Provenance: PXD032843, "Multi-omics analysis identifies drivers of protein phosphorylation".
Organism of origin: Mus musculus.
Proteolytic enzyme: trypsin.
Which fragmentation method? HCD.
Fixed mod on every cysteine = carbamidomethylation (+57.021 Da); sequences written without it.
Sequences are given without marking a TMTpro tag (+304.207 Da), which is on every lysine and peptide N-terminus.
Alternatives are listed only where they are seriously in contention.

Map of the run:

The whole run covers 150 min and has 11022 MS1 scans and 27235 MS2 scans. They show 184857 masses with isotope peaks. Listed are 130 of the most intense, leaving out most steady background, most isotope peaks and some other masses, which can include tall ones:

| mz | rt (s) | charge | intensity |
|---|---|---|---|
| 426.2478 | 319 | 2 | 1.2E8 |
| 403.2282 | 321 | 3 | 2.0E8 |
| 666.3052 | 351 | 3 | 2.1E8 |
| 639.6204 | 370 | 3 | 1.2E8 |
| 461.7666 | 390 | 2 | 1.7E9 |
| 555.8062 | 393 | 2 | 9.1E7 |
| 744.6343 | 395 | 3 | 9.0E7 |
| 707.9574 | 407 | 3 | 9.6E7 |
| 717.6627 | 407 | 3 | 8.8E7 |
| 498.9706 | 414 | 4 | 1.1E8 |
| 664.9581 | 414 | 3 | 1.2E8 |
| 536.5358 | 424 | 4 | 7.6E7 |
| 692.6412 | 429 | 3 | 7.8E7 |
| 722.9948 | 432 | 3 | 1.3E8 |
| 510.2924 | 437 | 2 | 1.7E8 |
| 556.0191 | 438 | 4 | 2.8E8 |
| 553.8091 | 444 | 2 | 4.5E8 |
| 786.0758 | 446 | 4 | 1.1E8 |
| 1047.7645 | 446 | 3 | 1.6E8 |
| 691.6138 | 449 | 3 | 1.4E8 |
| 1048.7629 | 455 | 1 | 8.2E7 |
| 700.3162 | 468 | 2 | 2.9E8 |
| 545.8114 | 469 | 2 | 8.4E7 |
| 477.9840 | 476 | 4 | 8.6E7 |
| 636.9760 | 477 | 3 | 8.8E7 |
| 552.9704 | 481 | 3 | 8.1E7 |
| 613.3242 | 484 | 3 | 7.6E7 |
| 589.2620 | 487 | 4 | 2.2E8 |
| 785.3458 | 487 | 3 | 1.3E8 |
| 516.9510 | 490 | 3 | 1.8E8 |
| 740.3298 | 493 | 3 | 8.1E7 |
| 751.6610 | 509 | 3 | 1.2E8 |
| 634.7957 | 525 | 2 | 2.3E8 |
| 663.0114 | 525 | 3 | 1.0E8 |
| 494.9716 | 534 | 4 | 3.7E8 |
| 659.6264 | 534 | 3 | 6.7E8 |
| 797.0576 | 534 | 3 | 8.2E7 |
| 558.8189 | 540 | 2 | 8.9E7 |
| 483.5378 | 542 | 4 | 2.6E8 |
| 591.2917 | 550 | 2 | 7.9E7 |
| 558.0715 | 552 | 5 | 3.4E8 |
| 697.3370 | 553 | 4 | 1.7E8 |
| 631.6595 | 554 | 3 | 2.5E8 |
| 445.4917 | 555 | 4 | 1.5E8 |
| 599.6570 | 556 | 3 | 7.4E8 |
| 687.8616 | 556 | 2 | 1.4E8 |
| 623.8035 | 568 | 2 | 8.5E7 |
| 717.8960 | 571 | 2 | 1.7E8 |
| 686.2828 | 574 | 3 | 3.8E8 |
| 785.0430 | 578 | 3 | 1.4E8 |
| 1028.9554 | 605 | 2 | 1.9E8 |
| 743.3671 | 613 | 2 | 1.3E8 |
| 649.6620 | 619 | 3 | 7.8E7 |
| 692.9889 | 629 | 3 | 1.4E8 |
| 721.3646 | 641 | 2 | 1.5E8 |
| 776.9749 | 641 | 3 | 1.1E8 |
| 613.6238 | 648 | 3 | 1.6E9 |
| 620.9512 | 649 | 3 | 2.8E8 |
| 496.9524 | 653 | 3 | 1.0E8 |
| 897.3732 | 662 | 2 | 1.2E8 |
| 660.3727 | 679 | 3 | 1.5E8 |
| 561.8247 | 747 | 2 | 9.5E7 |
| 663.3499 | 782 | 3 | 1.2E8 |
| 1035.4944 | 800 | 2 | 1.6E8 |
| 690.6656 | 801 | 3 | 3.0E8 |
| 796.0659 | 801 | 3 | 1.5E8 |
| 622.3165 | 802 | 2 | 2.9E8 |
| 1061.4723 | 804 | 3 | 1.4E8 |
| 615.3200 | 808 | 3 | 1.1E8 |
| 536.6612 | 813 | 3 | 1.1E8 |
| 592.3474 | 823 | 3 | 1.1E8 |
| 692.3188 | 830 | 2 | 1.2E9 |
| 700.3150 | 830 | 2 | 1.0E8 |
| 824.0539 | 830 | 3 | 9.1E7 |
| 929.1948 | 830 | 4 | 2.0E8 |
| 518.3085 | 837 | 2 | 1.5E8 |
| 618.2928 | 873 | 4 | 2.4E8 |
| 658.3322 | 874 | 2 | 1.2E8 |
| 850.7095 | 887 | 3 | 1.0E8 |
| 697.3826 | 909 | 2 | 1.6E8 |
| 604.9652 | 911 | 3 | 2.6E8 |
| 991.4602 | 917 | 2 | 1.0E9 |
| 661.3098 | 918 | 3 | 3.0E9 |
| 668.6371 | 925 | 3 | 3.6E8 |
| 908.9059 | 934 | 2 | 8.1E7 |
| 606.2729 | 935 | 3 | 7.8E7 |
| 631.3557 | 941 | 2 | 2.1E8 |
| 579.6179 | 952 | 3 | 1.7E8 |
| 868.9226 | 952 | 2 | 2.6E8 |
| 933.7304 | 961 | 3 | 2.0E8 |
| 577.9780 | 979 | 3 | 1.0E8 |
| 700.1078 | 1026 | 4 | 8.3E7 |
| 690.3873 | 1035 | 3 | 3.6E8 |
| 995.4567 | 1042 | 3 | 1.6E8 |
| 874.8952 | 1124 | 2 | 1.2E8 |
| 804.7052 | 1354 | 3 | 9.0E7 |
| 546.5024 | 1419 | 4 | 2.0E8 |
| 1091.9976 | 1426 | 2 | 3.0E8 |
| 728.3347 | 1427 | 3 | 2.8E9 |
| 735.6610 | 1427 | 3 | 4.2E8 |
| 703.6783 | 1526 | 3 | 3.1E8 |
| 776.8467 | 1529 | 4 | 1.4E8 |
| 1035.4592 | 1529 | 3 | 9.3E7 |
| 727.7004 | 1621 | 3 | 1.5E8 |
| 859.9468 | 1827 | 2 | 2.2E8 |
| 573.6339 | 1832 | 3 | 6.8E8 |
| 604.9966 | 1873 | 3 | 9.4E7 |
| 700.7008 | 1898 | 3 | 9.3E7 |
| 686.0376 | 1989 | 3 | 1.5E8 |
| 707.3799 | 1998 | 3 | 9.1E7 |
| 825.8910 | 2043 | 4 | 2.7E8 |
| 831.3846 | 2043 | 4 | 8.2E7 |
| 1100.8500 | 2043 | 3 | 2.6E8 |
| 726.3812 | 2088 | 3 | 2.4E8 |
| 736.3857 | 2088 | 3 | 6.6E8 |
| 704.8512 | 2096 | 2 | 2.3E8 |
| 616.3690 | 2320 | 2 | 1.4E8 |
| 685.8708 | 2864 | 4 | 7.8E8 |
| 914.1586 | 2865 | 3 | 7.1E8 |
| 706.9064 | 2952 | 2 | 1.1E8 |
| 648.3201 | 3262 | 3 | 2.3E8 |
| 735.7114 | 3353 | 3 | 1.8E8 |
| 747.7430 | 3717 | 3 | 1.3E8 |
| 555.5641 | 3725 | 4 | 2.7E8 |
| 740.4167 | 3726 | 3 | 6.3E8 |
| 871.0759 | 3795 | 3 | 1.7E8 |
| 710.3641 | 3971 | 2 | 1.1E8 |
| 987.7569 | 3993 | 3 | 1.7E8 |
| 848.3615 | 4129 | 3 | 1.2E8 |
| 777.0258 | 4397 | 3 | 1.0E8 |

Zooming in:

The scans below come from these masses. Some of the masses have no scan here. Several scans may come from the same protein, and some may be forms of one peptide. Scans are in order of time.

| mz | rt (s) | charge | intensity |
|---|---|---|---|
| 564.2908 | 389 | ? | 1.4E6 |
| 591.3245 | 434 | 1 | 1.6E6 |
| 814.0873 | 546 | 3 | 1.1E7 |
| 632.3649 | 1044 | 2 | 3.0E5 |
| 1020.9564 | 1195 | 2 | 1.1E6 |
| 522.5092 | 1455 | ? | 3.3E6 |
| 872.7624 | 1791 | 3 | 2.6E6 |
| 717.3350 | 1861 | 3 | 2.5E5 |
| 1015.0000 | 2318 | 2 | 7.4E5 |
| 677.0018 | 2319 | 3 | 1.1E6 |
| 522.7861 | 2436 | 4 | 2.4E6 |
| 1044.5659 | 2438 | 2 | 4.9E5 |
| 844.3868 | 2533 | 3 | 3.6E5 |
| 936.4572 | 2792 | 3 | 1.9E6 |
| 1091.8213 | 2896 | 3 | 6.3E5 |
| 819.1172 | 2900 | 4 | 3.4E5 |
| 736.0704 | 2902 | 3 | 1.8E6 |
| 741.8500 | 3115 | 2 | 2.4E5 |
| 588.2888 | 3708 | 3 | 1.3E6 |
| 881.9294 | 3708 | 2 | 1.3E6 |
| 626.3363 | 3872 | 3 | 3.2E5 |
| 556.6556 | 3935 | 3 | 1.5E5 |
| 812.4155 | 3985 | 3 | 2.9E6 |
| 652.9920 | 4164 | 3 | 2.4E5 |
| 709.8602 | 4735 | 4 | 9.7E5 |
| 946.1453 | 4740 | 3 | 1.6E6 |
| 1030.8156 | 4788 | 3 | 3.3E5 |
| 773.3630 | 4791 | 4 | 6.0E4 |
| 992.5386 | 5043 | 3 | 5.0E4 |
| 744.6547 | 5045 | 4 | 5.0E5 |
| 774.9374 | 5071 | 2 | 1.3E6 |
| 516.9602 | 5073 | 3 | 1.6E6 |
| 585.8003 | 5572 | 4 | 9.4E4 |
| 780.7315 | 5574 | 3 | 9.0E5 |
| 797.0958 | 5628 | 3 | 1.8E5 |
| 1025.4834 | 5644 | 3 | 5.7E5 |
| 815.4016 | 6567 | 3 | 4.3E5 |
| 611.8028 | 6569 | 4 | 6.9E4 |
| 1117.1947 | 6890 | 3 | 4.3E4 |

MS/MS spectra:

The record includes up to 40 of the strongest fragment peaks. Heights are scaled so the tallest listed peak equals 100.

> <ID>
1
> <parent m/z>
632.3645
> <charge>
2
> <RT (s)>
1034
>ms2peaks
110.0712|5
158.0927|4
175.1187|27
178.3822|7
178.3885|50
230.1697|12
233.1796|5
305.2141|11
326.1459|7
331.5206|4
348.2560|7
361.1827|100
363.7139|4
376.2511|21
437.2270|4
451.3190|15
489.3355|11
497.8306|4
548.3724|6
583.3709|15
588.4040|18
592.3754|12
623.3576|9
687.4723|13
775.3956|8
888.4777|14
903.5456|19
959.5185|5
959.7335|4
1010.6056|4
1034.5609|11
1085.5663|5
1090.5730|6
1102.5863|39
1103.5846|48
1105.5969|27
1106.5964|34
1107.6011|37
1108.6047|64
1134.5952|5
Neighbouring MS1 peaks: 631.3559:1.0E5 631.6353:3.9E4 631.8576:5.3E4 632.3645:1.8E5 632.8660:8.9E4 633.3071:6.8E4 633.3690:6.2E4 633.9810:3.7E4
Best hit: AIVVTDGER
P(correct): 95%
From: NADP-dependent malic enzyme (Me1, P06801)
Peaks accounted for: y3 361.1827 | y1 175.1187 | b1 376.2511 | b6 903.5456 | b3 588.4040 | y8 888.4777 | b4 687.4723 | b2 489.3355 | tag ion 305.2141 | precursor-18^2 623.3576 | y7 775.3956 | a1 348.2560 | y1-17 158.0927

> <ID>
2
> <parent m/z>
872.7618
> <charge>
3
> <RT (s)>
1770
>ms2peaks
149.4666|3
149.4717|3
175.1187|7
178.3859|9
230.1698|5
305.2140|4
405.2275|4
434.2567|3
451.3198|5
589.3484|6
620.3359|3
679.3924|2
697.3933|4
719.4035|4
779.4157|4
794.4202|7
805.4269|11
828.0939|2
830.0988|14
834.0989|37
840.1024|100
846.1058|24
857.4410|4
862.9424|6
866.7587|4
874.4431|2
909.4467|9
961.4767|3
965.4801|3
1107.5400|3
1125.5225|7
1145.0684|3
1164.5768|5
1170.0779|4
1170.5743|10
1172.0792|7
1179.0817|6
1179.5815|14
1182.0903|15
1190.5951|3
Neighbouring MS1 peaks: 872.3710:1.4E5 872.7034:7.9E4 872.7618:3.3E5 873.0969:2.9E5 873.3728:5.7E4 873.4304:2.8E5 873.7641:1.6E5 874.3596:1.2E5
Best hit: STSVDDTDKSS(+79.97)SEAIMVR
P(correct): 80%
Runners-up: STSVDDTDKSSS(+79.97)EAIMVR - 15%
From: Cordon-bleu protein-like 1 (Cobll1, Q3UMF0)
Peaks accounted for (best match): precursor-98^3 840.1024 | y7 805.4269 | b6 909.4467 | b5 794.4202 | b8 1125.5225 | y1 175.1187 | y13-98^2 862.9424 | y5 589.3484 | b11-98^2 857.4410 | tag ion 305.2140 | b9^2 779.4157 | y10-98^2 697.3933 | y3 405.2275 | precursor-18^3 866.7587 | y9-98 961.4767 | b13-98^2 965.4801 | y8-98 874.4431 | b4 679.3924

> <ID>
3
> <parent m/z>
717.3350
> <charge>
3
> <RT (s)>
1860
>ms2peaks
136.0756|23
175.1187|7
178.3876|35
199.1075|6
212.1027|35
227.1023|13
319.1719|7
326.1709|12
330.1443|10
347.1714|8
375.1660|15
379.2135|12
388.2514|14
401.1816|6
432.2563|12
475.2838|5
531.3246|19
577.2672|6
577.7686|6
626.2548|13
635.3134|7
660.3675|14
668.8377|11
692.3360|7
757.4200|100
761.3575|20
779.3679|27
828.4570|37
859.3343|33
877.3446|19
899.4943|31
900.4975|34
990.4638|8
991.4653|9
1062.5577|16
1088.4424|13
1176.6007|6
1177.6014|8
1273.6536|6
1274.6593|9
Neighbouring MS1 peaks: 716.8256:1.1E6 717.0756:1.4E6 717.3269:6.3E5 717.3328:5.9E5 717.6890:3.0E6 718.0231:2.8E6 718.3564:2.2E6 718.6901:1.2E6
Best hit: T(+79.97)SCGSPNYAAPEVISGR
P(correct): 80%
Runners-up: TS(+79.97)CGSPNYAAPEVISGR - 15%
From: 5'-AMP-activated protein kinase catalytic subunit alpha-2 (Prkaa2, Q8BRK8) (or a close relative)
Peaks accounted for (best match): y7 757.4200 | y8 828.4570 | int(PN) 212.1027 | y9 iso1 900.4975 | b5-18 859.3343 | y9 899.4943 | b5-98 779.3679 | imm(Y) 136.0756 | b5 877.3446 | y5 531.3246 | y10 1062.5577 | int(PNY) 375.1660 | y6 660.3675 | int(PE) 227.1023 | b7 1088.4424 | y4 432.2563 | y7^2 379.2135 | int(PEV) 326.1709 | b7-98 iso1 991.4653 | y12 iso1 1274.6593 | y11 iso1 1177.6014 | b7-98 990.4638 | y1 175.1187 | y3 319.1719 | b4-98 692.3360 | b3-98 635.3134 | y11 1176.6007 | int(PE-28) 199.1075 | y12 1273.6536 | b2-98 475.2838

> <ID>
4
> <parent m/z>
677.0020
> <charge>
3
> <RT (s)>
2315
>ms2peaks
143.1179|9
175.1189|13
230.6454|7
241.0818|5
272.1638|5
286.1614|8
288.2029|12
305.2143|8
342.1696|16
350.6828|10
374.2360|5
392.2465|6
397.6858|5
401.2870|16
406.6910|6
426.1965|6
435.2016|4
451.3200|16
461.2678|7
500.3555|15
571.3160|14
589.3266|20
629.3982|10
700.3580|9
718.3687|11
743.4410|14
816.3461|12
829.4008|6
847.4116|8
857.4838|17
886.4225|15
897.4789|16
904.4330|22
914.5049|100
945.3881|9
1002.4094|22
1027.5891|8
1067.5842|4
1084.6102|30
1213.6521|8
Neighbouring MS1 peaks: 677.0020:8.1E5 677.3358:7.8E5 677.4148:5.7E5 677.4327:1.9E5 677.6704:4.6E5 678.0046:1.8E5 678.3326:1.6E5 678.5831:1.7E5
Best hit: SS(+79.97)QEEGIGNNEVILR
P(correct): 90%
Runners-up: S(+79.97)SQEEGIGNNEVILR - 10%
From: Apolipoprotein N (Apon, G3X9D6)
Peaks accounted for (best match): y8 914.5049 | y10 1084.6102 | b6 1002.4094 | b6-98 904.4330 | b3-98 589.3266 | y7 857.4838 | y8-17 897.4789 | y3 401.2870 | y4 500.3555 | y6 743.4410 | y1 175.1189 | b4 816.3461 | y2 288.2029 | b4-98 718.3687 | y5 629.3982 | b5 945.3881 | y11 1213.6521 | tag ion 305.2143 | b5-98 847.4116 | y9 1027.5891 | b2-98 461.2678 | b1 392.2465 | y10-17 1067.5842

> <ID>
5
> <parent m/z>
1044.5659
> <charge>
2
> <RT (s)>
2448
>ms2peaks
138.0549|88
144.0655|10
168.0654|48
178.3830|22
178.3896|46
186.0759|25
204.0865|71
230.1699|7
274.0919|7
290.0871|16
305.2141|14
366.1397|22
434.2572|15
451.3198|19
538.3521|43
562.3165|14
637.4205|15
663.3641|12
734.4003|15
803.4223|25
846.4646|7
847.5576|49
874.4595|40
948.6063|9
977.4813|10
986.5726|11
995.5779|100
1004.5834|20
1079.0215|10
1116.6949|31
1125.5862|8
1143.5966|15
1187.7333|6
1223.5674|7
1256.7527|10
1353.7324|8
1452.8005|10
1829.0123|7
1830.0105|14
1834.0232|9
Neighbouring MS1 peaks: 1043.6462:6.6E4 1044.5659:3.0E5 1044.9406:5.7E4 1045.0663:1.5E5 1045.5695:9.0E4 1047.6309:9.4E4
Best hit: EQTAS(+79.97)APATPLVSK
P(correct): 99%
From: Cordon-bleu protein-like 1 (Cobll1, Q3UMF0)
Peaks accounted for: precursor-98^2 995.5779 | y5 847.5576 | y2 538.3521 | b6-98 874.4595 | y8 1116.6949 | b5-98 803.4223 | y1 451.3198 | b4 734.4003 | b1 434.2572 | y3 637.4205 | b9-98 1143.5966 | tag ion 305.2141 | b2 562.3165 | b3 663.3641 | y10-98 1256.7527 | b12-98 1452.8005 | y6 948.6063 | b11-98 1353.7324 | b9-18 1223.5674 | y9 1187.7333

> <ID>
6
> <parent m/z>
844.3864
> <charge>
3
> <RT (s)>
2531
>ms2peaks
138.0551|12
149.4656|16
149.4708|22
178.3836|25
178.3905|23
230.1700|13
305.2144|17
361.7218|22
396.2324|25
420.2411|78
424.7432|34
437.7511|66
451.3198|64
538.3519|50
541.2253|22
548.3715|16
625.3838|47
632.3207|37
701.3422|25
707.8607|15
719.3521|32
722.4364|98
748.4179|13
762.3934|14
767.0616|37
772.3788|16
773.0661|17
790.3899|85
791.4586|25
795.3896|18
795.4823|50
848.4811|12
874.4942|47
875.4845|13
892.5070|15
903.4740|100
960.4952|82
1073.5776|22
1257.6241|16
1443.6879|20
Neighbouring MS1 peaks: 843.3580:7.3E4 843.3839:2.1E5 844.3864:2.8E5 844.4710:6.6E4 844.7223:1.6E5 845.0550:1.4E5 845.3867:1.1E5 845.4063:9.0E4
Best hit: DPDSALGIS(+79.97)DGETS(+79.97)PSSK
P(correct): 95%
From: Cordon-bleu protein-like 1 (Cobll1, Q3UMF0)
Peaks accounted for: b6 903.4740 | y4 722.4364 | b5 790.3899 | b7 960.4952 | b1 420.2411 | y1 451.3198 | y2 538.3519 | y3 625.3838 | b3 632.3207 | b4 719.3521 | b4-18 701.3422 | y5-98^2 396.2324 | y5-98 791.4586 | y4^2 361.7218 | b8 1073.5776 | b12-98 1443.6879 | tag ion 305.2144 | b10-98 1257.6241 | b5-18 772.3788 | y6-98 892.5070 | a5 762.3934 | a6 875.4845

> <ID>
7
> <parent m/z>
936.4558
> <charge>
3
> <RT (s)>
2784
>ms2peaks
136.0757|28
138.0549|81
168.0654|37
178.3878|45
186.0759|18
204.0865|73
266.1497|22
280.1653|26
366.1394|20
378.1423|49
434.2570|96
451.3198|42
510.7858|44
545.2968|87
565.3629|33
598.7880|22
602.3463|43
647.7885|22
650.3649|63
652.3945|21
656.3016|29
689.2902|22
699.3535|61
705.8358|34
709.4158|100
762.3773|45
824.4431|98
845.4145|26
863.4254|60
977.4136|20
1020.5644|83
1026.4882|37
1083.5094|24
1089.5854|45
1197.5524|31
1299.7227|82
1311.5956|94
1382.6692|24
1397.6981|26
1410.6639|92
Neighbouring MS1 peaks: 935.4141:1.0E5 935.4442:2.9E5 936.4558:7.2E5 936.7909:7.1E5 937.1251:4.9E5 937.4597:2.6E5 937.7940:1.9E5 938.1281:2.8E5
Best hit: EPACTYGNNVPLS(+79.97)PVDGSNK
P(correct): 99%
From: Cordon-bleu protein-like 1 (Cobll1, Q3UMF0)
Peaks accounted for: y4 709.4158 | y5 824.4431 | b1 434.2570 | b9 1311.5956 | b10 1410.6639 | y8-98^2 545.2968 | y7 1020.5644 | y10-98 1299.7227 | y10-98^2 650.3649 | y10^2 699.3535 | b5 863.4254 | int(PLS(+79.97)) 378.1423 | b4 762.3773 | y8-98 1089.5854 | y7^2 510.7858 | b3 602.3463 | y1 451.3198 | b6 1026.4882 | y2 565.3629 | b8 1197.5524 | imm(Y) 136.0757 | b5-18 845.4145 | y10 1397.6981 | a10 1382.6692 | b7 1083.5094 | int(PLS(+79.97)PVD) 689.2902 | y3 652.3945

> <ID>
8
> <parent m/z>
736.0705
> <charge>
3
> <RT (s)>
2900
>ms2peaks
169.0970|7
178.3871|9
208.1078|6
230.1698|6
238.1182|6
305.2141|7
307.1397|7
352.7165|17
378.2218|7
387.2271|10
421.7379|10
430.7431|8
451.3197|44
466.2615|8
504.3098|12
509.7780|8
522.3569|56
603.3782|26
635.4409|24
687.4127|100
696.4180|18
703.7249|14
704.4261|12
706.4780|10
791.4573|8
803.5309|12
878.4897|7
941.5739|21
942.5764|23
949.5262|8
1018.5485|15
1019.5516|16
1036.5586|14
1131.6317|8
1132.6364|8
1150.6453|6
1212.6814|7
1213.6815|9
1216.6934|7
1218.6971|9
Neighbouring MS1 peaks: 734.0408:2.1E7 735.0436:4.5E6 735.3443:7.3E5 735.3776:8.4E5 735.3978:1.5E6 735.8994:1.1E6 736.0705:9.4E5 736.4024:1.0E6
Best hit: AGAVTSSASLSS(+79.97)PALAK
P(correct): 65%
Runners-up: AGAVTSSASLS(+79.97)SPALAK - 20%; AGAVTSSAS(+79.97)LSSPALAK - 10%
From: Treacle protein (Tcof1, O08784)
Peaks accounted for (best match): y2 522.3569 | y1 451.3197 | b4 603.3782 | y3 635.4409 | b9-18 iso1 1019.5516 | b9-18 1018.5485 | b9 1036.5586 | b3 504.3098 | b5 704.4261 | y5 803.5309 | y4 706.4780 | b8 949.5262 | b10-18 iso1 1132.6364 | b6 791.4573 | b10-18 1131.6317 | int(PA) 169.0970 | tag ion 305.2141 | b7 878.4897

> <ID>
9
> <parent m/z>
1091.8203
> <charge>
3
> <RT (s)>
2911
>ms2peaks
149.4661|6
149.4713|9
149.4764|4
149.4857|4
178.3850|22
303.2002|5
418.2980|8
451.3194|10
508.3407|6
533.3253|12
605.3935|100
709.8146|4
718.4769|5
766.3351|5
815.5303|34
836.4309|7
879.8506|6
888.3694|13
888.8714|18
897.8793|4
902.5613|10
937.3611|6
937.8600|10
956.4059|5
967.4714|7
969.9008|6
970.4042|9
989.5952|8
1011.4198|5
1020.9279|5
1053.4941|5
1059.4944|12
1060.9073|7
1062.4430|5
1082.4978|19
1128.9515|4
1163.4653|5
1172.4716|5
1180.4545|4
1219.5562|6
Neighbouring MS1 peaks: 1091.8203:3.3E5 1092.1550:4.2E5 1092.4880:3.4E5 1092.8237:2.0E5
Best hit: LDSSEMDHS(+79.97)ENEDYTM(+15.99)SSPLPGK
P(correct): 99%
From: Sister chromatid cohesion protein PDS5 homolog B (Pds5b, Q4VA53)
Peaks accounted for: y3 605.3935 | y5 815.5303 | b7 1082.4978 | b13-98^2 iso1 888.8714 | b13-98^2 888.3694 | b2 533.3253 | b13^2 iso1 937.8600 | y6 902.5613 | y1 451.3194 | b14-98^2 iso1 970.4042 | y7 989.5952 | b1 418.2980 | b15-17^2 1060.9073 | b5 836.4309 | b6 967.4714 | b8 1219.5562 | b14-98^2 969.9008 | b12^2 879.8506 | b13^2 937.3611 | y2 508.3407 | y4 718.4769 | b11-98^2 766.3351 | y3^2 303.2002

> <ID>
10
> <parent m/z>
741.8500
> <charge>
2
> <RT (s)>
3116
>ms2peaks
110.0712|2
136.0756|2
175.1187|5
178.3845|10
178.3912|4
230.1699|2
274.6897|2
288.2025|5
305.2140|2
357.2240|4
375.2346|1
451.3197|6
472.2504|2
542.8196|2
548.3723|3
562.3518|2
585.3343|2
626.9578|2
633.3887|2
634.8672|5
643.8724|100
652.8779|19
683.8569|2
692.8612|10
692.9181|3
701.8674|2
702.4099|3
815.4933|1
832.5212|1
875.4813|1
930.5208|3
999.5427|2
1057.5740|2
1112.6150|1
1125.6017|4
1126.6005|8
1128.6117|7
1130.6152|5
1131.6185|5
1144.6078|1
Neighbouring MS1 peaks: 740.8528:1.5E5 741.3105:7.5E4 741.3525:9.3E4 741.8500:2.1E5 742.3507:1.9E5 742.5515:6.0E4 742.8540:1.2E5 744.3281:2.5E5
Best hit: unknown

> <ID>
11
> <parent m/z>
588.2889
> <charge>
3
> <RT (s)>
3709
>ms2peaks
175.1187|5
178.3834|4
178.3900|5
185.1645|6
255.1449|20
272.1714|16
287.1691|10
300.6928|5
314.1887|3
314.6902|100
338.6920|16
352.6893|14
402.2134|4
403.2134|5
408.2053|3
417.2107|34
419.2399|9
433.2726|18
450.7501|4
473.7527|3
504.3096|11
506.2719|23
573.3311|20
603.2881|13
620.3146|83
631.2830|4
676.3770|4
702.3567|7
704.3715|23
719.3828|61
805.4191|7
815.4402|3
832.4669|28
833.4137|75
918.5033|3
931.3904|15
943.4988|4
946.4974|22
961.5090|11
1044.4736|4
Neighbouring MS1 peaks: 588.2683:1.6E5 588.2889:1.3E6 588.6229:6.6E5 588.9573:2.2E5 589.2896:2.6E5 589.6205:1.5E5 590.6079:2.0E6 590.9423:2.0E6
Best hit: QAS(+79.97)MELVNSFPR
P(correct): 99%
From: Myc target protein 1 (Myct1, Q8R411)
Peaks accounted for: y5 620.3146 | b5-98 833.4137 | y6 719.3828 | y7 832.4669 | b4-98 704.3715 | y4 506.2719 | b6-98 946.4974 | b3-98 573.3311 | y2-17 255.1449 | b1 433.2726 | y2 272.1714 | b5 931.3904 | y5-17 603.2881 | y8 961.5090 | b2 504.3096 | y3 419.2399 | y6-17 702.3567 | y1 175.1187 | y8-18 943.4988 | y3-17 402.2134 | b6 1044.4736 | y7-17 815.4402

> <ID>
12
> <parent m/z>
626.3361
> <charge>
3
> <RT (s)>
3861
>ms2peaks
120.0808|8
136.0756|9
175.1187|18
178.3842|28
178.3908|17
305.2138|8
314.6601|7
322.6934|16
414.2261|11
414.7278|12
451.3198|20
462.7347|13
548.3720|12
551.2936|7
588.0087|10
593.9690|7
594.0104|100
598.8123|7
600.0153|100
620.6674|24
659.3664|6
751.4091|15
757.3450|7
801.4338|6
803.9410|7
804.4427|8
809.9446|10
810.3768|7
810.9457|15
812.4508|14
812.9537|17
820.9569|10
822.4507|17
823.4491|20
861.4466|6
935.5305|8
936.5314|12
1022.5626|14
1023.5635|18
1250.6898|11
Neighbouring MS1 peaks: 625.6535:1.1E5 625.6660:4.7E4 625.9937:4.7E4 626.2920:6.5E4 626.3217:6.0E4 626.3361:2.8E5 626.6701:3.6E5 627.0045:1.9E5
Best hit: RS(+79.97)NLSLASLTFQR
P(correct): 99%
From: Myc target protein 1 (Myct1, Q8R411)
Peaks accounted for: precursor-17^3 620.6674 | y9 iso1 1023.5635 | y1 175.1187 | y7 822.4507 | b3-98^2 322.6934 | y6 751.4091 | y9 1022.5626 | b5-18^2 462.7347 | imm(F) 120.0808 | y7-18 804.4427 | y8 935.5305 | tag ion 305.2138 | b2^2 314.6601 | y4 551.2936

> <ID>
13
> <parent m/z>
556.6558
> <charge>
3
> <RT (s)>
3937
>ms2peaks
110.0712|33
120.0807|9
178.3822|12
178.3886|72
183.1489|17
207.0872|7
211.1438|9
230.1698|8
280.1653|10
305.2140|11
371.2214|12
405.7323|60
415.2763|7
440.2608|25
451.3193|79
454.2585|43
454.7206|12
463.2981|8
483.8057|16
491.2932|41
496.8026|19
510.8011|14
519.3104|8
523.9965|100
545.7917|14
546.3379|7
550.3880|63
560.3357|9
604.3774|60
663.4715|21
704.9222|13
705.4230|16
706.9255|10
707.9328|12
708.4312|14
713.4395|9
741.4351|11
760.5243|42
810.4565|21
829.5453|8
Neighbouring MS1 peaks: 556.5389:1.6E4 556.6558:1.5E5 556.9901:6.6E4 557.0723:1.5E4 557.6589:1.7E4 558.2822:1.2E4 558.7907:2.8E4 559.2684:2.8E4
Best hit: WLHS(+79.97)PLVK
P(correct): 99%
From: Guanine nucleotide-binding protein-like 3-like protein (Gnl3l, Q6PGG6)
Peaks accounted for: precursor-98^3 523.9965 | y1 451.3193 | y2 550.3880 | b4-98^2 405.7323 | b2 604.3774 | b5-98^2 454.2585 | y4 760.5243 | b1 491.2932 | imm(H) 110.0712 | b4-98 810.4565 | y3 663.4715 | int(PL-28) 183.1489 | y6-98^2 483.8057 | b6-98^2 510.8011 | b3^2 371.2214 | b4^2 454.7206 | b3 741.4351 | tag ion 305.2140 | int(PL) 211.1438 | a3 713.4395 | b7-98^2 560.3357 | a1 463.2981 | y5-98 829.5453 | y5-98^2 415.2763

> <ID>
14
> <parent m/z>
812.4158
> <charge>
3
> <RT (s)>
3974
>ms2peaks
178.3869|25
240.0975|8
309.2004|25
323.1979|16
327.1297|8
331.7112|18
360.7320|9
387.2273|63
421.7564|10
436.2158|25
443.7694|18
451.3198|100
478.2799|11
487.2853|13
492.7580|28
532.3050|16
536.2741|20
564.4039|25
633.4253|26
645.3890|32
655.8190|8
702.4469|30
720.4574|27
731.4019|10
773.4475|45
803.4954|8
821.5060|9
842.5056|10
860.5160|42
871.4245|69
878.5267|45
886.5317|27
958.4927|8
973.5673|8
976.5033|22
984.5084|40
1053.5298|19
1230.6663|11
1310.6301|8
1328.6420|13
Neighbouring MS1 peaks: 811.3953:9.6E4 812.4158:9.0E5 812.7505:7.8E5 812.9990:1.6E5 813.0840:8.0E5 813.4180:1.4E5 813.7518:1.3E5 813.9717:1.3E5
Best hit: TGS(+79.97)LQLSSTSIGTSS(+79.97)LK
P(correct): 55%
Runners-up: T(+79.97)GSLQLSSTSIGTSS(+79.97)LK - 40%
From: Cordon-bleu protein-like 1 (Cobll1, Q3UMF0)
Peaks accounted for (best match): y1 451.3198 | b5 871.4245 | y6-98 878.5267 | b5-98 773.4475 | b6 984.5084 | b4-98 645.3890 | y4-98 720.4574 | b6-98 886.5317 | y3-98 633.4253 | y2 564.4039 | y6 976.5033 | b7-18 1053.5298 | b3-98 532.3050 | b10-18 1328.6420 | y3 731.4019 | y4-98^2 360.7320 | y5-98 821.5060 | b7-98 973.5673 | y6-18 958.4927

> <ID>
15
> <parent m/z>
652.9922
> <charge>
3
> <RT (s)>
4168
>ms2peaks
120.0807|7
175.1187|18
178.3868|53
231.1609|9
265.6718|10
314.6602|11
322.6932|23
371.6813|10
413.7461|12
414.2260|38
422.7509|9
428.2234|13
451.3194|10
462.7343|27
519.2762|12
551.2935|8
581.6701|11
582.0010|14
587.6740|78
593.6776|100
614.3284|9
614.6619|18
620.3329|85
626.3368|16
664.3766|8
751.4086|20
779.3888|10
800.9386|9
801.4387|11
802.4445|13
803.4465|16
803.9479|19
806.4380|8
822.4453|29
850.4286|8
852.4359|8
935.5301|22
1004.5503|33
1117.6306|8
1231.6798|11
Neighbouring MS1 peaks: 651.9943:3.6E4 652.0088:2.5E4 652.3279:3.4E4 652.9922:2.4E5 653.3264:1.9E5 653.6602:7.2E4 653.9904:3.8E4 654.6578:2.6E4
Compared with scan 12, the neutral mass is about 79.97 Da heavier. The peaks in common include scan 12's b2^2, y1, y4, y6, y7 and y8.
Best hit: RS(+79.97)NLS(+79.97)LASLTFQR
P(correct): 99%
From: Myc target protein 1 (Myct1, Q8R411)
Peaks accounted for: precursor-98^3 620.3329 | y9-98 1004.5503 | y7 822.4453 | b5-98^2 462.7343 | b3-98^2 322.6932 | y8 935.5301 | y6 751.4086 | y1 175.1187 | b4^2 428.2234 | b6-98^2 519.2762 | b2^2 314.6602 | y11-98 1231.6798 | b2-98^2 265.6718 | b3^2 371.6813 | b1^2 231.1609 | y5 664.3766 | y10-98 1117.6306 | y4 551.2935 | imm(F) 120.0807

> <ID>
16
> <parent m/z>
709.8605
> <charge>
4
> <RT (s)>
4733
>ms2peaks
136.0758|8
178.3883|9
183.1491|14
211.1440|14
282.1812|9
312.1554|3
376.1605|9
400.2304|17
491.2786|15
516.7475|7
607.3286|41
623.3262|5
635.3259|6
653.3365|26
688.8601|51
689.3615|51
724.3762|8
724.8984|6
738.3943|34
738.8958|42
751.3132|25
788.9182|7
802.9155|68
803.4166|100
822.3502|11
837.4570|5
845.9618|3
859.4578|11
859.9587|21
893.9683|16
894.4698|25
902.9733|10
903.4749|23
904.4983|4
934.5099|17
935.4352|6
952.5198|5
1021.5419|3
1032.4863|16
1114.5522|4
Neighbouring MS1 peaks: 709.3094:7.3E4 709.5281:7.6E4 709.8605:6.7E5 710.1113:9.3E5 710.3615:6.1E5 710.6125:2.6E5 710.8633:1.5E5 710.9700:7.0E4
Best hit: ADGPRPSLDYVELSPLAPSS(+79.97)PQR
P(correct): 85%
Runners-up: ADGPRPSLDYVELSPLAPS(+79.97)SPQR - 15%
From: TRIO and F-actin-binding protein (Triobp, Q99KW3)
Peaks accounted for (best match): b12^2 iso1 803.4166 | b12^2 802.9155 | b10^2 iso1 689.3615 | b10^2 688.8601 | b11^2 iso1 738.8958 | b9^2 607.3286 | b11^2 738.3943 | y6-98 653.3365 | b14-18^2 iso1 894.4698 | y6 751.3132 | b13^2 iso1 859.9587 | y3 400.2304 | y9-98 934.5099 | y9 1032.4863 | b14-18^2 893.9683 | b2 491.2786 | int(PL-28) 183.1491 | int(PL) 211.1440 | b13^2 859.4578 | y7 822.3502 | b14^2 902.9733 | int(PLA) 282.1812 | y6^2 376.1605 | imm(Y) 136.0758 | y7-98 724.3762 | y9^2 516.7475 | y8 935.4352 | y8-98 837.4570 | y10-98 1021.5419

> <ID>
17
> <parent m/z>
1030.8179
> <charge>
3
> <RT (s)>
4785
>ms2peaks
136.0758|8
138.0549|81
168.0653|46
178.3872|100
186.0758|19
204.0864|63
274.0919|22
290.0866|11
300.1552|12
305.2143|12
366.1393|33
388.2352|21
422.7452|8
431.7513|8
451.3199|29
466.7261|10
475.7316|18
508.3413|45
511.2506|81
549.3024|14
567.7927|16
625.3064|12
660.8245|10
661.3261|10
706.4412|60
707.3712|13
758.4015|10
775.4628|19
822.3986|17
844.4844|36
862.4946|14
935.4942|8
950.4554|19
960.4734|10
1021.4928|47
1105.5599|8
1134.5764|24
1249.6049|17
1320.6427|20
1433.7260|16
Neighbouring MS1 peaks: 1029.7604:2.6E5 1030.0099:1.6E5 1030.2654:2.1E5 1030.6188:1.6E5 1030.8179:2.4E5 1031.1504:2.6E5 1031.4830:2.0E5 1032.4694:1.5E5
Best hit: PM(+15.99)GTDQAIDALSSDFTCSS(+79.97)PTGK
P(correct): 95%
From: Calpastatin (Cast, P51125)
Peaks accounted for: y4 706.4412 | b7 1021.4928 | y2 508.3413 | y1 451.3199 | b8 1134.5764 | y5-98^2 388.2352 | b10 1320.6427 | b6 950.4554 | y5-98 775.4628 | b9 1249.6049 | b5 822.3986 | b11 1433.7260 | b2 549.3024 | y6-98 862.4946 | b4 707.3712 | tag ion 305.2143 | int(AID) 300.1552 | b5-64 758.4015 | y6 960.4734 | y6-98^2 431.7513

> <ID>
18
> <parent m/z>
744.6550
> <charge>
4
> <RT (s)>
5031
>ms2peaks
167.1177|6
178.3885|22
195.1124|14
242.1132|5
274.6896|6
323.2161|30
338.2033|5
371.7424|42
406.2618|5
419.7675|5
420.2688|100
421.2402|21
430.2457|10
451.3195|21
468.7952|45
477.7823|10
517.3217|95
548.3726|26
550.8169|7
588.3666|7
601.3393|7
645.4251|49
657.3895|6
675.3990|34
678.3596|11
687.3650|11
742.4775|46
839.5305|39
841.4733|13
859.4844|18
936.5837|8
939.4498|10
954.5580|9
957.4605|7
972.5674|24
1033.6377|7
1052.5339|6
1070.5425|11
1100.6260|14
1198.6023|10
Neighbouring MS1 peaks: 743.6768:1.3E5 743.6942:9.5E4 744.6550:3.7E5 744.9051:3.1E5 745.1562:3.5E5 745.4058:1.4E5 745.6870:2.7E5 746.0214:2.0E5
Best hit: TLSS(+79.97)PSLQTDGLTASVPPPPPPK
P(correct): 55%
Runners-up: TLS(+79.97)SPSLQTDGLTASVPPPPPPK - 40%
From: Dedicator of cytokinesis protein 5 (Dock5, B2RY04)
Peaks accounted for (best match): y5^2 420.2688 | y7^2 517.3217 | y3 645.4251 | y4 742.4775 | y6^2 468.7952 | y4^2 371.7424 | y5 839.5305 | b4-98 675.3990 | y3^2 323.2161 | y2 548.3726 | b7-98 972.5674 | y1 451.3195 | b6-98 859.4844 | int(PP) 195.1124 | b8-98 1100.6260 | b7 1070.5425 | b8 1198.6023 | b6-18 939.4498 | y6 936.5837 | b6 957.4605 | b3-18 588.3666 | y7 1033.6377 | int(PP-28) 167.1177 | y2^2 274.6896 | b7-18 1052.5339 | b1 406.2618

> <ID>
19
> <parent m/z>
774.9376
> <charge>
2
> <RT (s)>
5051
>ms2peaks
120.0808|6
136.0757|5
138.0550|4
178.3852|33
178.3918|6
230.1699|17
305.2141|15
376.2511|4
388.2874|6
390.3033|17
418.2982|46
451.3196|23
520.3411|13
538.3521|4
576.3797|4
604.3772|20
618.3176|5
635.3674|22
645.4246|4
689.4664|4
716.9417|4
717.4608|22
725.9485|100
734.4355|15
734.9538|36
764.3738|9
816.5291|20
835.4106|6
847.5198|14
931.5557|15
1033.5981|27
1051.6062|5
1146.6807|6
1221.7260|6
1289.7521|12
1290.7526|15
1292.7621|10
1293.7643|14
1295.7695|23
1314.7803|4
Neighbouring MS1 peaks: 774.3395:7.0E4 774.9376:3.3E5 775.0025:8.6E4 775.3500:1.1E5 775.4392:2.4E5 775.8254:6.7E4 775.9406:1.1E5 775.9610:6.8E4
Best hit: IWLVDS(+79.97)K
P(correct): 99%
From: NADP-dependent malic enzyme (Me1, P06801)
Peaks accounted for: precursor-98^2 725.9485 | b1 418.2982 | y6-98 1033.5981 | y1 451.3196 | y3-98 635.3674 | b3 717.4608 | b2 604.3772 | b4 816.5291 | a1 390.3033 | y4-98 734.4355 | tag ion 305.2141 | b5 931.5557 | y5-98 847.5198 | y2-98 520.3411 | y2 618.3176 | a2 576.3797 | a3 689.4664

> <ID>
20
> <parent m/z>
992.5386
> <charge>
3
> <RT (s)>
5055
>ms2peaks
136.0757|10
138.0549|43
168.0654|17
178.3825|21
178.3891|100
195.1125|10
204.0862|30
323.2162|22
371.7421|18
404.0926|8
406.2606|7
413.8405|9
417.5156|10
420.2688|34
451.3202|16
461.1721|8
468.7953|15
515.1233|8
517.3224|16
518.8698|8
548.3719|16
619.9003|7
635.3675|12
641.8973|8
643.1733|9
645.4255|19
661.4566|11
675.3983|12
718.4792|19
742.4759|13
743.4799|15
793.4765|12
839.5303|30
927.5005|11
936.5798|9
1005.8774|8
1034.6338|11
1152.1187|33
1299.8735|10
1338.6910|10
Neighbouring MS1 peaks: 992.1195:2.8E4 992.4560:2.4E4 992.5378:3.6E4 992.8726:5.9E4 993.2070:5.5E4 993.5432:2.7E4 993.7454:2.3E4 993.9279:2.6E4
Best hit: TLSS(+79.97)PSLQTDGLTASVPPPPPPK
P(correct): 60%
Runners-up: TLS(+79.97)SPSLQTDGLTASVPPPPPPK - 15%; TLSSPS(+79.97)LQTDGLTASVPPPPPPK - 10%
From: Dedicator of cytokinesis protein 5 (Dock5, B2RY04)
Peaks accounted for (best match): y5^2 420.2688 | y5 839.5303 | y3^2 323.2162 | y3 645.4255 | y4^2 371.7421 | y2 548.3719 | y7^2 517.3224 | y1 451.3202 | y6^2 468.7953 | y4 742.4759 | b4-98 675.3983 | y6 936.5798 | b1 406.2606

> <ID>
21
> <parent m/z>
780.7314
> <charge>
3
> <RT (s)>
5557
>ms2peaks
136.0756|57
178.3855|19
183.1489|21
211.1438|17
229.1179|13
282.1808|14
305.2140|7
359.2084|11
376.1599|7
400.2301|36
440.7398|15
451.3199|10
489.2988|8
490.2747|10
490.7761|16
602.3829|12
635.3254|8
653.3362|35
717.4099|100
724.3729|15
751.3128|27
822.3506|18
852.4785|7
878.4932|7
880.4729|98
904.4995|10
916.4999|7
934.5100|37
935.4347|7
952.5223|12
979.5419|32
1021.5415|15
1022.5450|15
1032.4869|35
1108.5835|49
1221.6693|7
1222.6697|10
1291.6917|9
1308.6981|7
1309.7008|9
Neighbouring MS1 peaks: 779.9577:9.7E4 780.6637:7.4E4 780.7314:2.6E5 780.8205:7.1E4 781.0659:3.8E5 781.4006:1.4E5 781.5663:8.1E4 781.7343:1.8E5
Compared with scan 16, this peptide measures about 496.24 Da lighter. Recurring here: that scan's y3, y6, y6^2, y7, y8 and y9.
Best hit: PSLDYVELSPLAPSS(+79.97)PQR
P(correct): 90%
Runners-up: PSLDYVELSPLAPS(+79.97)SPQR - 10%
From: TRIO and F-actin-binding protein (Triobp, Q99KW3)
Peaks accounted for (best match): b4 717.4099 | b5 880.4729 | imm(Y) 136.0756 | b7 1108.5835 | y9-98 934.5100 | y3 400.2301 | y6-98 653.3362 | y9 1032.4869 | b6 979.5419 | y6 751.3128 | int(PL-28) 183.1489 | y7 822.3506 | int(PL) 211.1438 | y10-98 iso1 1022.5450 | y10-98 1021.5415 | y7-98 724.3729 | int(PLA) 282.1808 | int(LD) 229.1179 | b3 602.3829 | b8 iso1 1222.6697 | b9 iso1 1309.7008 | b2 489.2988 | a5 852.4785 | y8 935.4347 | b8 1221.6693 | tag ion 305.2140 | b9 1308.6981 | y6^2 376.1599

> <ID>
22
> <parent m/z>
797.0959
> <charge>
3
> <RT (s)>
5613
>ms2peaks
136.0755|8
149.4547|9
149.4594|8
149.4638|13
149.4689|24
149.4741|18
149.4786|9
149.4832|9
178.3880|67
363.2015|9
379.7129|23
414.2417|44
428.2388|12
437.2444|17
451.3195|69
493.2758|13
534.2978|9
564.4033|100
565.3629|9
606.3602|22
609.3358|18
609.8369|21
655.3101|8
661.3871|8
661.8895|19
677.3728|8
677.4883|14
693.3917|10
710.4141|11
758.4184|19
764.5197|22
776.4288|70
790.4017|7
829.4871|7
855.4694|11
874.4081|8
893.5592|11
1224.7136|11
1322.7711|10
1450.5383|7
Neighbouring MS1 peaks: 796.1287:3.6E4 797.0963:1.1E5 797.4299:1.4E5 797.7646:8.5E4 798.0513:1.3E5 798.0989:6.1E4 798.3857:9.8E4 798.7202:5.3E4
Best hit: MGLST(+79.97)PPPPAYESIIK
P(correct): 95%
From: Myc target protein 1 (Myct1, Q8R411)
Peaks accounted for: y2 564.4033 | b5-98 776.4288 | y1 451.3195 | y4 764.5197 | b3 606.3602 | y3 677.4883 | b2 493.2758 | y5 893.5592 | y8 1224.7136 | b4 693.3917 | int(PPPA) 363.2015 | imm(Y) 136.0755 | int(PPPAYE) 655.3101 | b5 874.4081 | y9^2 661.3871

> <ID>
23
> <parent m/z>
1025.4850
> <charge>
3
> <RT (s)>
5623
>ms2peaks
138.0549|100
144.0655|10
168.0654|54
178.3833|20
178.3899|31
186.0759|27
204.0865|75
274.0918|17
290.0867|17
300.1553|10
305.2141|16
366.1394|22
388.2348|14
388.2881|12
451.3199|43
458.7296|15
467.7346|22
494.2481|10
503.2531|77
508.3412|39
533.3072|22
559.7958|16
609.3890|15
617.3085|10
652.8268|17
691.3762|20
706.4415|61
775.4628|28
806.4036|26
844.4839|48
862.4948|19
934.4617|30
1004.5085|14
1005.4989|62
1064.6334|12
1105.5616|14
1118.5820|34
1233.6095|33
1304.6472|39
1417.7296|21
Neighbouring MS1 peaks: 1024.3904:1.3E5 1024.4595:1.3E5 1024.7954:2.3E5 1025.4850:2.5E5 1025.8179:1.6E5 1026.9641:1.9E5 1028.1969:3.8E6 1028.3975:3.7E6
Compared with scan 17, the neutral mass is about 16.00 Da lighter. Shared peaks include scan 17's y1, y2 and y4. Moved by the same mass: that scan's b2 to 533.3072, b4 to 691.3762, b5 to 806.4036, b6 to 934.4617, b7 to 1005.4989.
Best hit: PMGTDQAIDALSSDFTCSS(+79.97)PTGK
P(correct): 95%
From: Calpastatin (Cast, P51125)
Peaks accounted for: b7 1005.4989 | y4 706.4415 | y1 451.3199 | y2 508.3412 | b10 1304.6472 | b8 1118.5820 | b9 1233.6095 | b6 934.4617 | y5-98 775.4628 | b5 806.4036 | b2 533.3072 | b11 1417.7296 | b4 691.3762 | y6-98 862.4948 | tag ion 305.2141 | y3 609.3890 | y5-98^2 388.2348 | int(AID) 300.1553

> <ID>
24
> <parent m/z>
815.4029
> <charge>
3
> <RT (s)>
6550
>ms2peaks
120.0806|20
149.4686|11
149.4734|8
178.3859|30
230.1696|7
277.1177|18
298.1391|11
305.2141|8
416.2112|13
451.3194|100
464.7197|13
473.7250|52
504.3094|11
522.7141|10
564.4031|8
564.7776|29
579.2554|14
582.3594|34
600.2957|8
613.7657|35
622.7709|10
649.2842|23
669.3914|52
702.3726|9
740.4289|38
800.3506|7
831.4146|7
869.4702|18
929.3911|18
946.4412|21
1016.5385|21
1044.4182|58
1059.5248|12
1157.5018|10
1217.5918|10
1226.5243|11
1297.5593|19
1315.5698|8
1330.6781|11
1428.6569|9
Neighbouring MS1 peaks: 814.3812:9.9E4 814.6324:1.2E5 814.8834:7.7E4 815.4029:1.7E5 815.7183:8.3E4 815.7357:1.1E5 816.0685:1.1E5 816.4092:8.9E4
Best hit: AQS(+79.97)EEDLSALFEASMK
P(correct): 99%
From: Hydroxyacid-oxoacid transhydrogenase, mitochondrial (Adhfe1, Q8R0N6)
Peaks accounted for: y1 451.3194 | b6 1044.4182 | y3 669.3914 | y4 740.4289 | y2 582.3594 | y6 1016.5385 | b6-98 946.4412 | imm(F) 120.0806 | b9-18 1297.5593 | int(FE) 277.1177 | b5 929.3911 | y5 869.4702 | b7-98 1059.5248 | b8-18 1226.5243 | b2 504.3094 | b10-98 1330.6781 | b9-98 1217.5918 | b7 1157.5018 | b10 1428.6569 | b4-98 702.3726 | tag ion 305.2141 | b9 1315.5698 | b5-98 831.4146 | b4 800.3506

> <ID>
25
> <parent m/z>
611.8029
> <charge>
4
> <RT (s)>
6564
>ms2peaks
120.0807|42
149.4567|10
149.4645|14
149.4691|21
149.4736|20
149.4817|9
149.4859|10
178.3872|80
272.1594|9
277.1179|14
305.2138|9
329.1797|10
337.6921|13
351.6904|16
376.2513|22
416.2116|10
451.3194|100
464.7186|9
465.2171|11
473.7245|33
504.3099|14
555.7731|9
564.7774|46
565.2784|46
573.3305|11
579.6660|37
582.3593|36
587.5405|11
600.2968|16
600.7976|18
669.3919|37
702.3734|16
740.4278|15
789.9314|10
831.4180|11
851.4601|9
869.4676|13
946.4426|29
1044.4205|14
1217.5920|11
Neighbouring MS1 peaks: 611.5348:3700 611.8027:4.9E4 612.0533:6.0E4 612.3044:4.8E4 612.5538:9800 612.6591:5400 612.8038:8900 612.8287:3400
Same neutral mass as scan 24, at another charge and at about the same time. Shared peaks include scan 24's b2, b6, y1, y2, y3, y4 and y5.
Best hit: AQS(+79.97)EEDLSALFEASMK
P(correct): 99%
From: Hydroxyacid-oxoacid transhydrogenase, mitochondrial (Adhfe1, Q8R0N6)
Peaks accounted for: y1 451.3194 | imm(F) 120.0807 | y3 669.3919 | y2 582.3593 | b6-98 946.4426 | b1 376.2513 | b4-98 702.3734 | y4 740.4278 | b2 504.3099 | int(FE) 277.1179 | b6 1044.4205 | y5 869.4676 | b3-98 573.3305 | b5-98 831.4180 | b9-98 1217.5920 | tag ion 305.2138 | y5-18 851.4601 | int(LSA) 272.1594

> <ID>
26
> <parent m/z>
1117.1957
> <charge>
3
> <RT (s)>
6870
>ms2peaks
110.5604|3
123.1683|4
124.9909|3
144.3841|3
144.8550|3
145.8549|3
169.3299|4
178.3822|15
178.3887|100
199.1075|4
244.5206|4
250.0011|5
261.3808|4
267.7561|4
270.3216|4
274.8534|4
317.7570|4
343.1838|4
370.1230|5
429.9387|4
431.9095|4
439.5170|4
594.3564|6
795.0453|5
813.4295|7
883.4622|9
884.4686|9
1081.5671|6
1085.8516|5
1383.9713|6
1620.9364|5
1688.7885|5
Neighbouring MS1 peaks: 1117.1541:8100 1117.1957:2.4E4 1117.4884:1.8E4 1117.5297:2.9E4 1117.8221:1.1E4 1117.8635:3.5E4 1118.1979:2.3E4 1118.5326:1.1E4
Best hit: none found

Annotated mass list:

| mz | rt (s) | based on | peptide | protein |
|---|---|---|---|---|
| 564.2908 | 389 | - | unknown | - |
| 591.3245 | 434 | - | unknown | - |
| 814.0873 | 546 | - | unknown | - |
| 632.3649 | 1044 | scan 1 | AIVVTDGER | Me1 |
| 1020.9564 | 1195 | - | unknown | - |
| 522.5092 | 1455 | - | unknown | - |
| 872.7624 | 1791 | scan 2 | STSVDDTDKSS(+79.97)SEAIMVR (site uncertain) | Cobll1 |
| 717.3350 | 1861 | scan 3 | T(+79.97)SCGSPNYAAPEVISGR (site uncertain) | Prkaa2 (or a close relative) |
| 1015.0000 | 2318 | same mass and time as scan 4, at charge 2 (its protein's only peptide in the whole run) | SS(+79.97)QEEGIGNNEVILR (site uncertain) | Apon (rests on one peptide) |
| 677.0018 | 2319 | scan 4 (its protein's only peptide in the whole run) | SS(+79.97)QEEGIGNNEVILR (site uncertain) | Apon (rests on one peptide) |
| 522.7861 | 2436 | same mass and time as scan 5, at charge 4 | EQTAS(+79.97)APATPLVSK | Cobll1 |
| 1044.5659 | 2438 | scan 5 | EQTAS(+79.97)APATPLVSK | Cobll1 |
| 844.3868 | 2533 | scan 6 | DPDSALGIS(+79.97)DGETS(+79.97)PSSK | Cobll1 |
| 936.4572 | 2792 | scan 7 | EPACTYGNNVPLS(+79.97)PVDGSNK | Cobll1 |
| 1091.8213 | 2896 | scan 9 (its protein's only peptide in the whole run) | LDSSEMDHS(+79.97)ENEDYTM(+15.99)SSPLPGK | Pds5b (rests on one peptide) |
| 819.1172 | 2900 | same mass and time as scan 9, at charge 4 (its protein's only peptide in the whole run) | LDSSEMDHS(+79.97)ENEDYTM(+15.99)SSPLPGK | Pds5b (rests on one peptide) |
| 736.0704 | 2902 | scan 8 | AGAVTSSASLSS(+79.97)PALAK (site uncertain) | Tcof1 |
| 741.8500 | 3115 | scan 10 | unknown | - |
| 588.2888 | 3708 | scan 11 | QAS(+79.97)MELVNSFPR | Myct1 |
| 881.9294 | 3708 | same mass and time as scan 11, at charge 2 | QAS(+79.97)MELVNSFPR | Myct1 |
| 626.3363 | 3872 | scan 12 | RS(+79.97)NLSLASLTFQR | Myct1 |
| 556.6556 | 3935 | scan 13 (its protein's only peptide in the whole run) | WLHS(+79.97)PLVK | Gnl3l (rests on one peptide) |
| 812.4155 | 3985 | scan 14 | TGS(+79.97)LQLSSTSIGTSS(+79.97)LK (site uncertain) | Cobll1 |
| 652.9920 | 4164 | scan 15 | RS(+79.97)NLS(+79.97)LASLTFQR | Myct1 |
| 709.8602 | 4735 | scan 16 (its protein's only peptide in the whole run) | ADGPRPSLDYVELSPLAPSS(+79.97)PQR (site uncertain) | Triobp (rests on one peptide) |
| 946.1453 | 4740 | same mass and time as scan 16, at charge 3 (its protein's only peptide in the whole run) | ADGPRPSLDYVELSPLAPSS(+79.97)PQR (site uncertain) | Triobp (rests on one peptide) |
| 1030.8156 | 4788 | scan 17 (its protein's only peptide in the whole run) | PM(+15.99)GTDQAIDALSSDFTCSS(+79.97)PTGK | Cast (rests on one peptide) |
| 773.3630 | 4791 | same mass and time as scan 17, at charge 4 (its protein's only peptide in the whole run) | PM(+15.99)GTDQAIDALSSDFTCSS(+79.97)PTGK | Cast (rests on one peptide) |
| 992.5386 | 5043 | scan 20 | TLSS(+79.97)PSLQTDGLTASVPPPPPPK (site uncertain) | Dock5 |
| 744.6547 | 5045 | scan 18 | TLSS(+79.97)PSLQTDGLTASVPPPPPPK (site uncertain) | Dock5 |
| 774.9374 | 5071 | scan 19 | IWLVDS(+79.97)K | Me1 |
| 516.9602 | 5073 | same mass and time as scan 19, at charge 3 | IWLVDS(+79.97)K | Me1 |
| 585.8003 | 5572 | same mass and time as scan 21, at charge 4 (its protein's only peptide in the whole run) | PSLDYVELSPLAPSS(+79.97)PQR (site uncertain) | Triobp (rests on one peptide) |
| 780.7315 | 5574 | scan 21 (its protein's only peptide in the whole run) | PSLDYVELSPLAPSS(+79.97)PQR (site uncertain) | Triobp (rests on one peptide) |
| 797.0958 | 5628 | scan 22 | MGLST(+79.97)PPPPAYESIIK | Myct1 |
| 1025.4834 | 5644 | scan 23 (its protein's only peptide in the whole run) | PMGTDQAIDALSSDFTCSS(+79.97)PTGK | Cast (rests on one peptide) |
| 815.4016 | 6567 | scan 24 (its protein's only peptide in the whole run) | AQS(+79.97)EEDLSALFEASMK | Adhfe1 (rests on one peptide) |
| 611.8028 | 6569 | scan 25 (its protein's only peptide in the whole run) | AQS(+79.97)EEDLSALFEASMK | Adhfe1 (rests on one peptide) |
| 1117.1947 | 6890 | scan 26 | unknown | - |

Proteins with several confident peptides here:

- Scans 1 and 19: 2 peptides of NADP-dependent malic enzyme (Me1, P06801). These scans cover residues 147-155 and 331-337 of its 572 residues.
- Scans 2, 5, 6, 7 and 14: 5 peptides of Cordon-bleu protein-like 1 (Cobll1, Q3UMF0). These scans cover residues 296-309, 364-398, 538-555 and 758-777 of its 1273 residues.
- Scans 11, 12, 15 and 22: 3 peptides of Myc target protein 1 (Myct1, Q8R411). These scans cover residues 86-110 and 168-183 of its 188 residues.
- Scans 16 and 21: 2 peptides of TRIO and F-actin-binding protein (Triobp, Q99KW3). These scans cover residues 1585-1607 of its 2014 residues.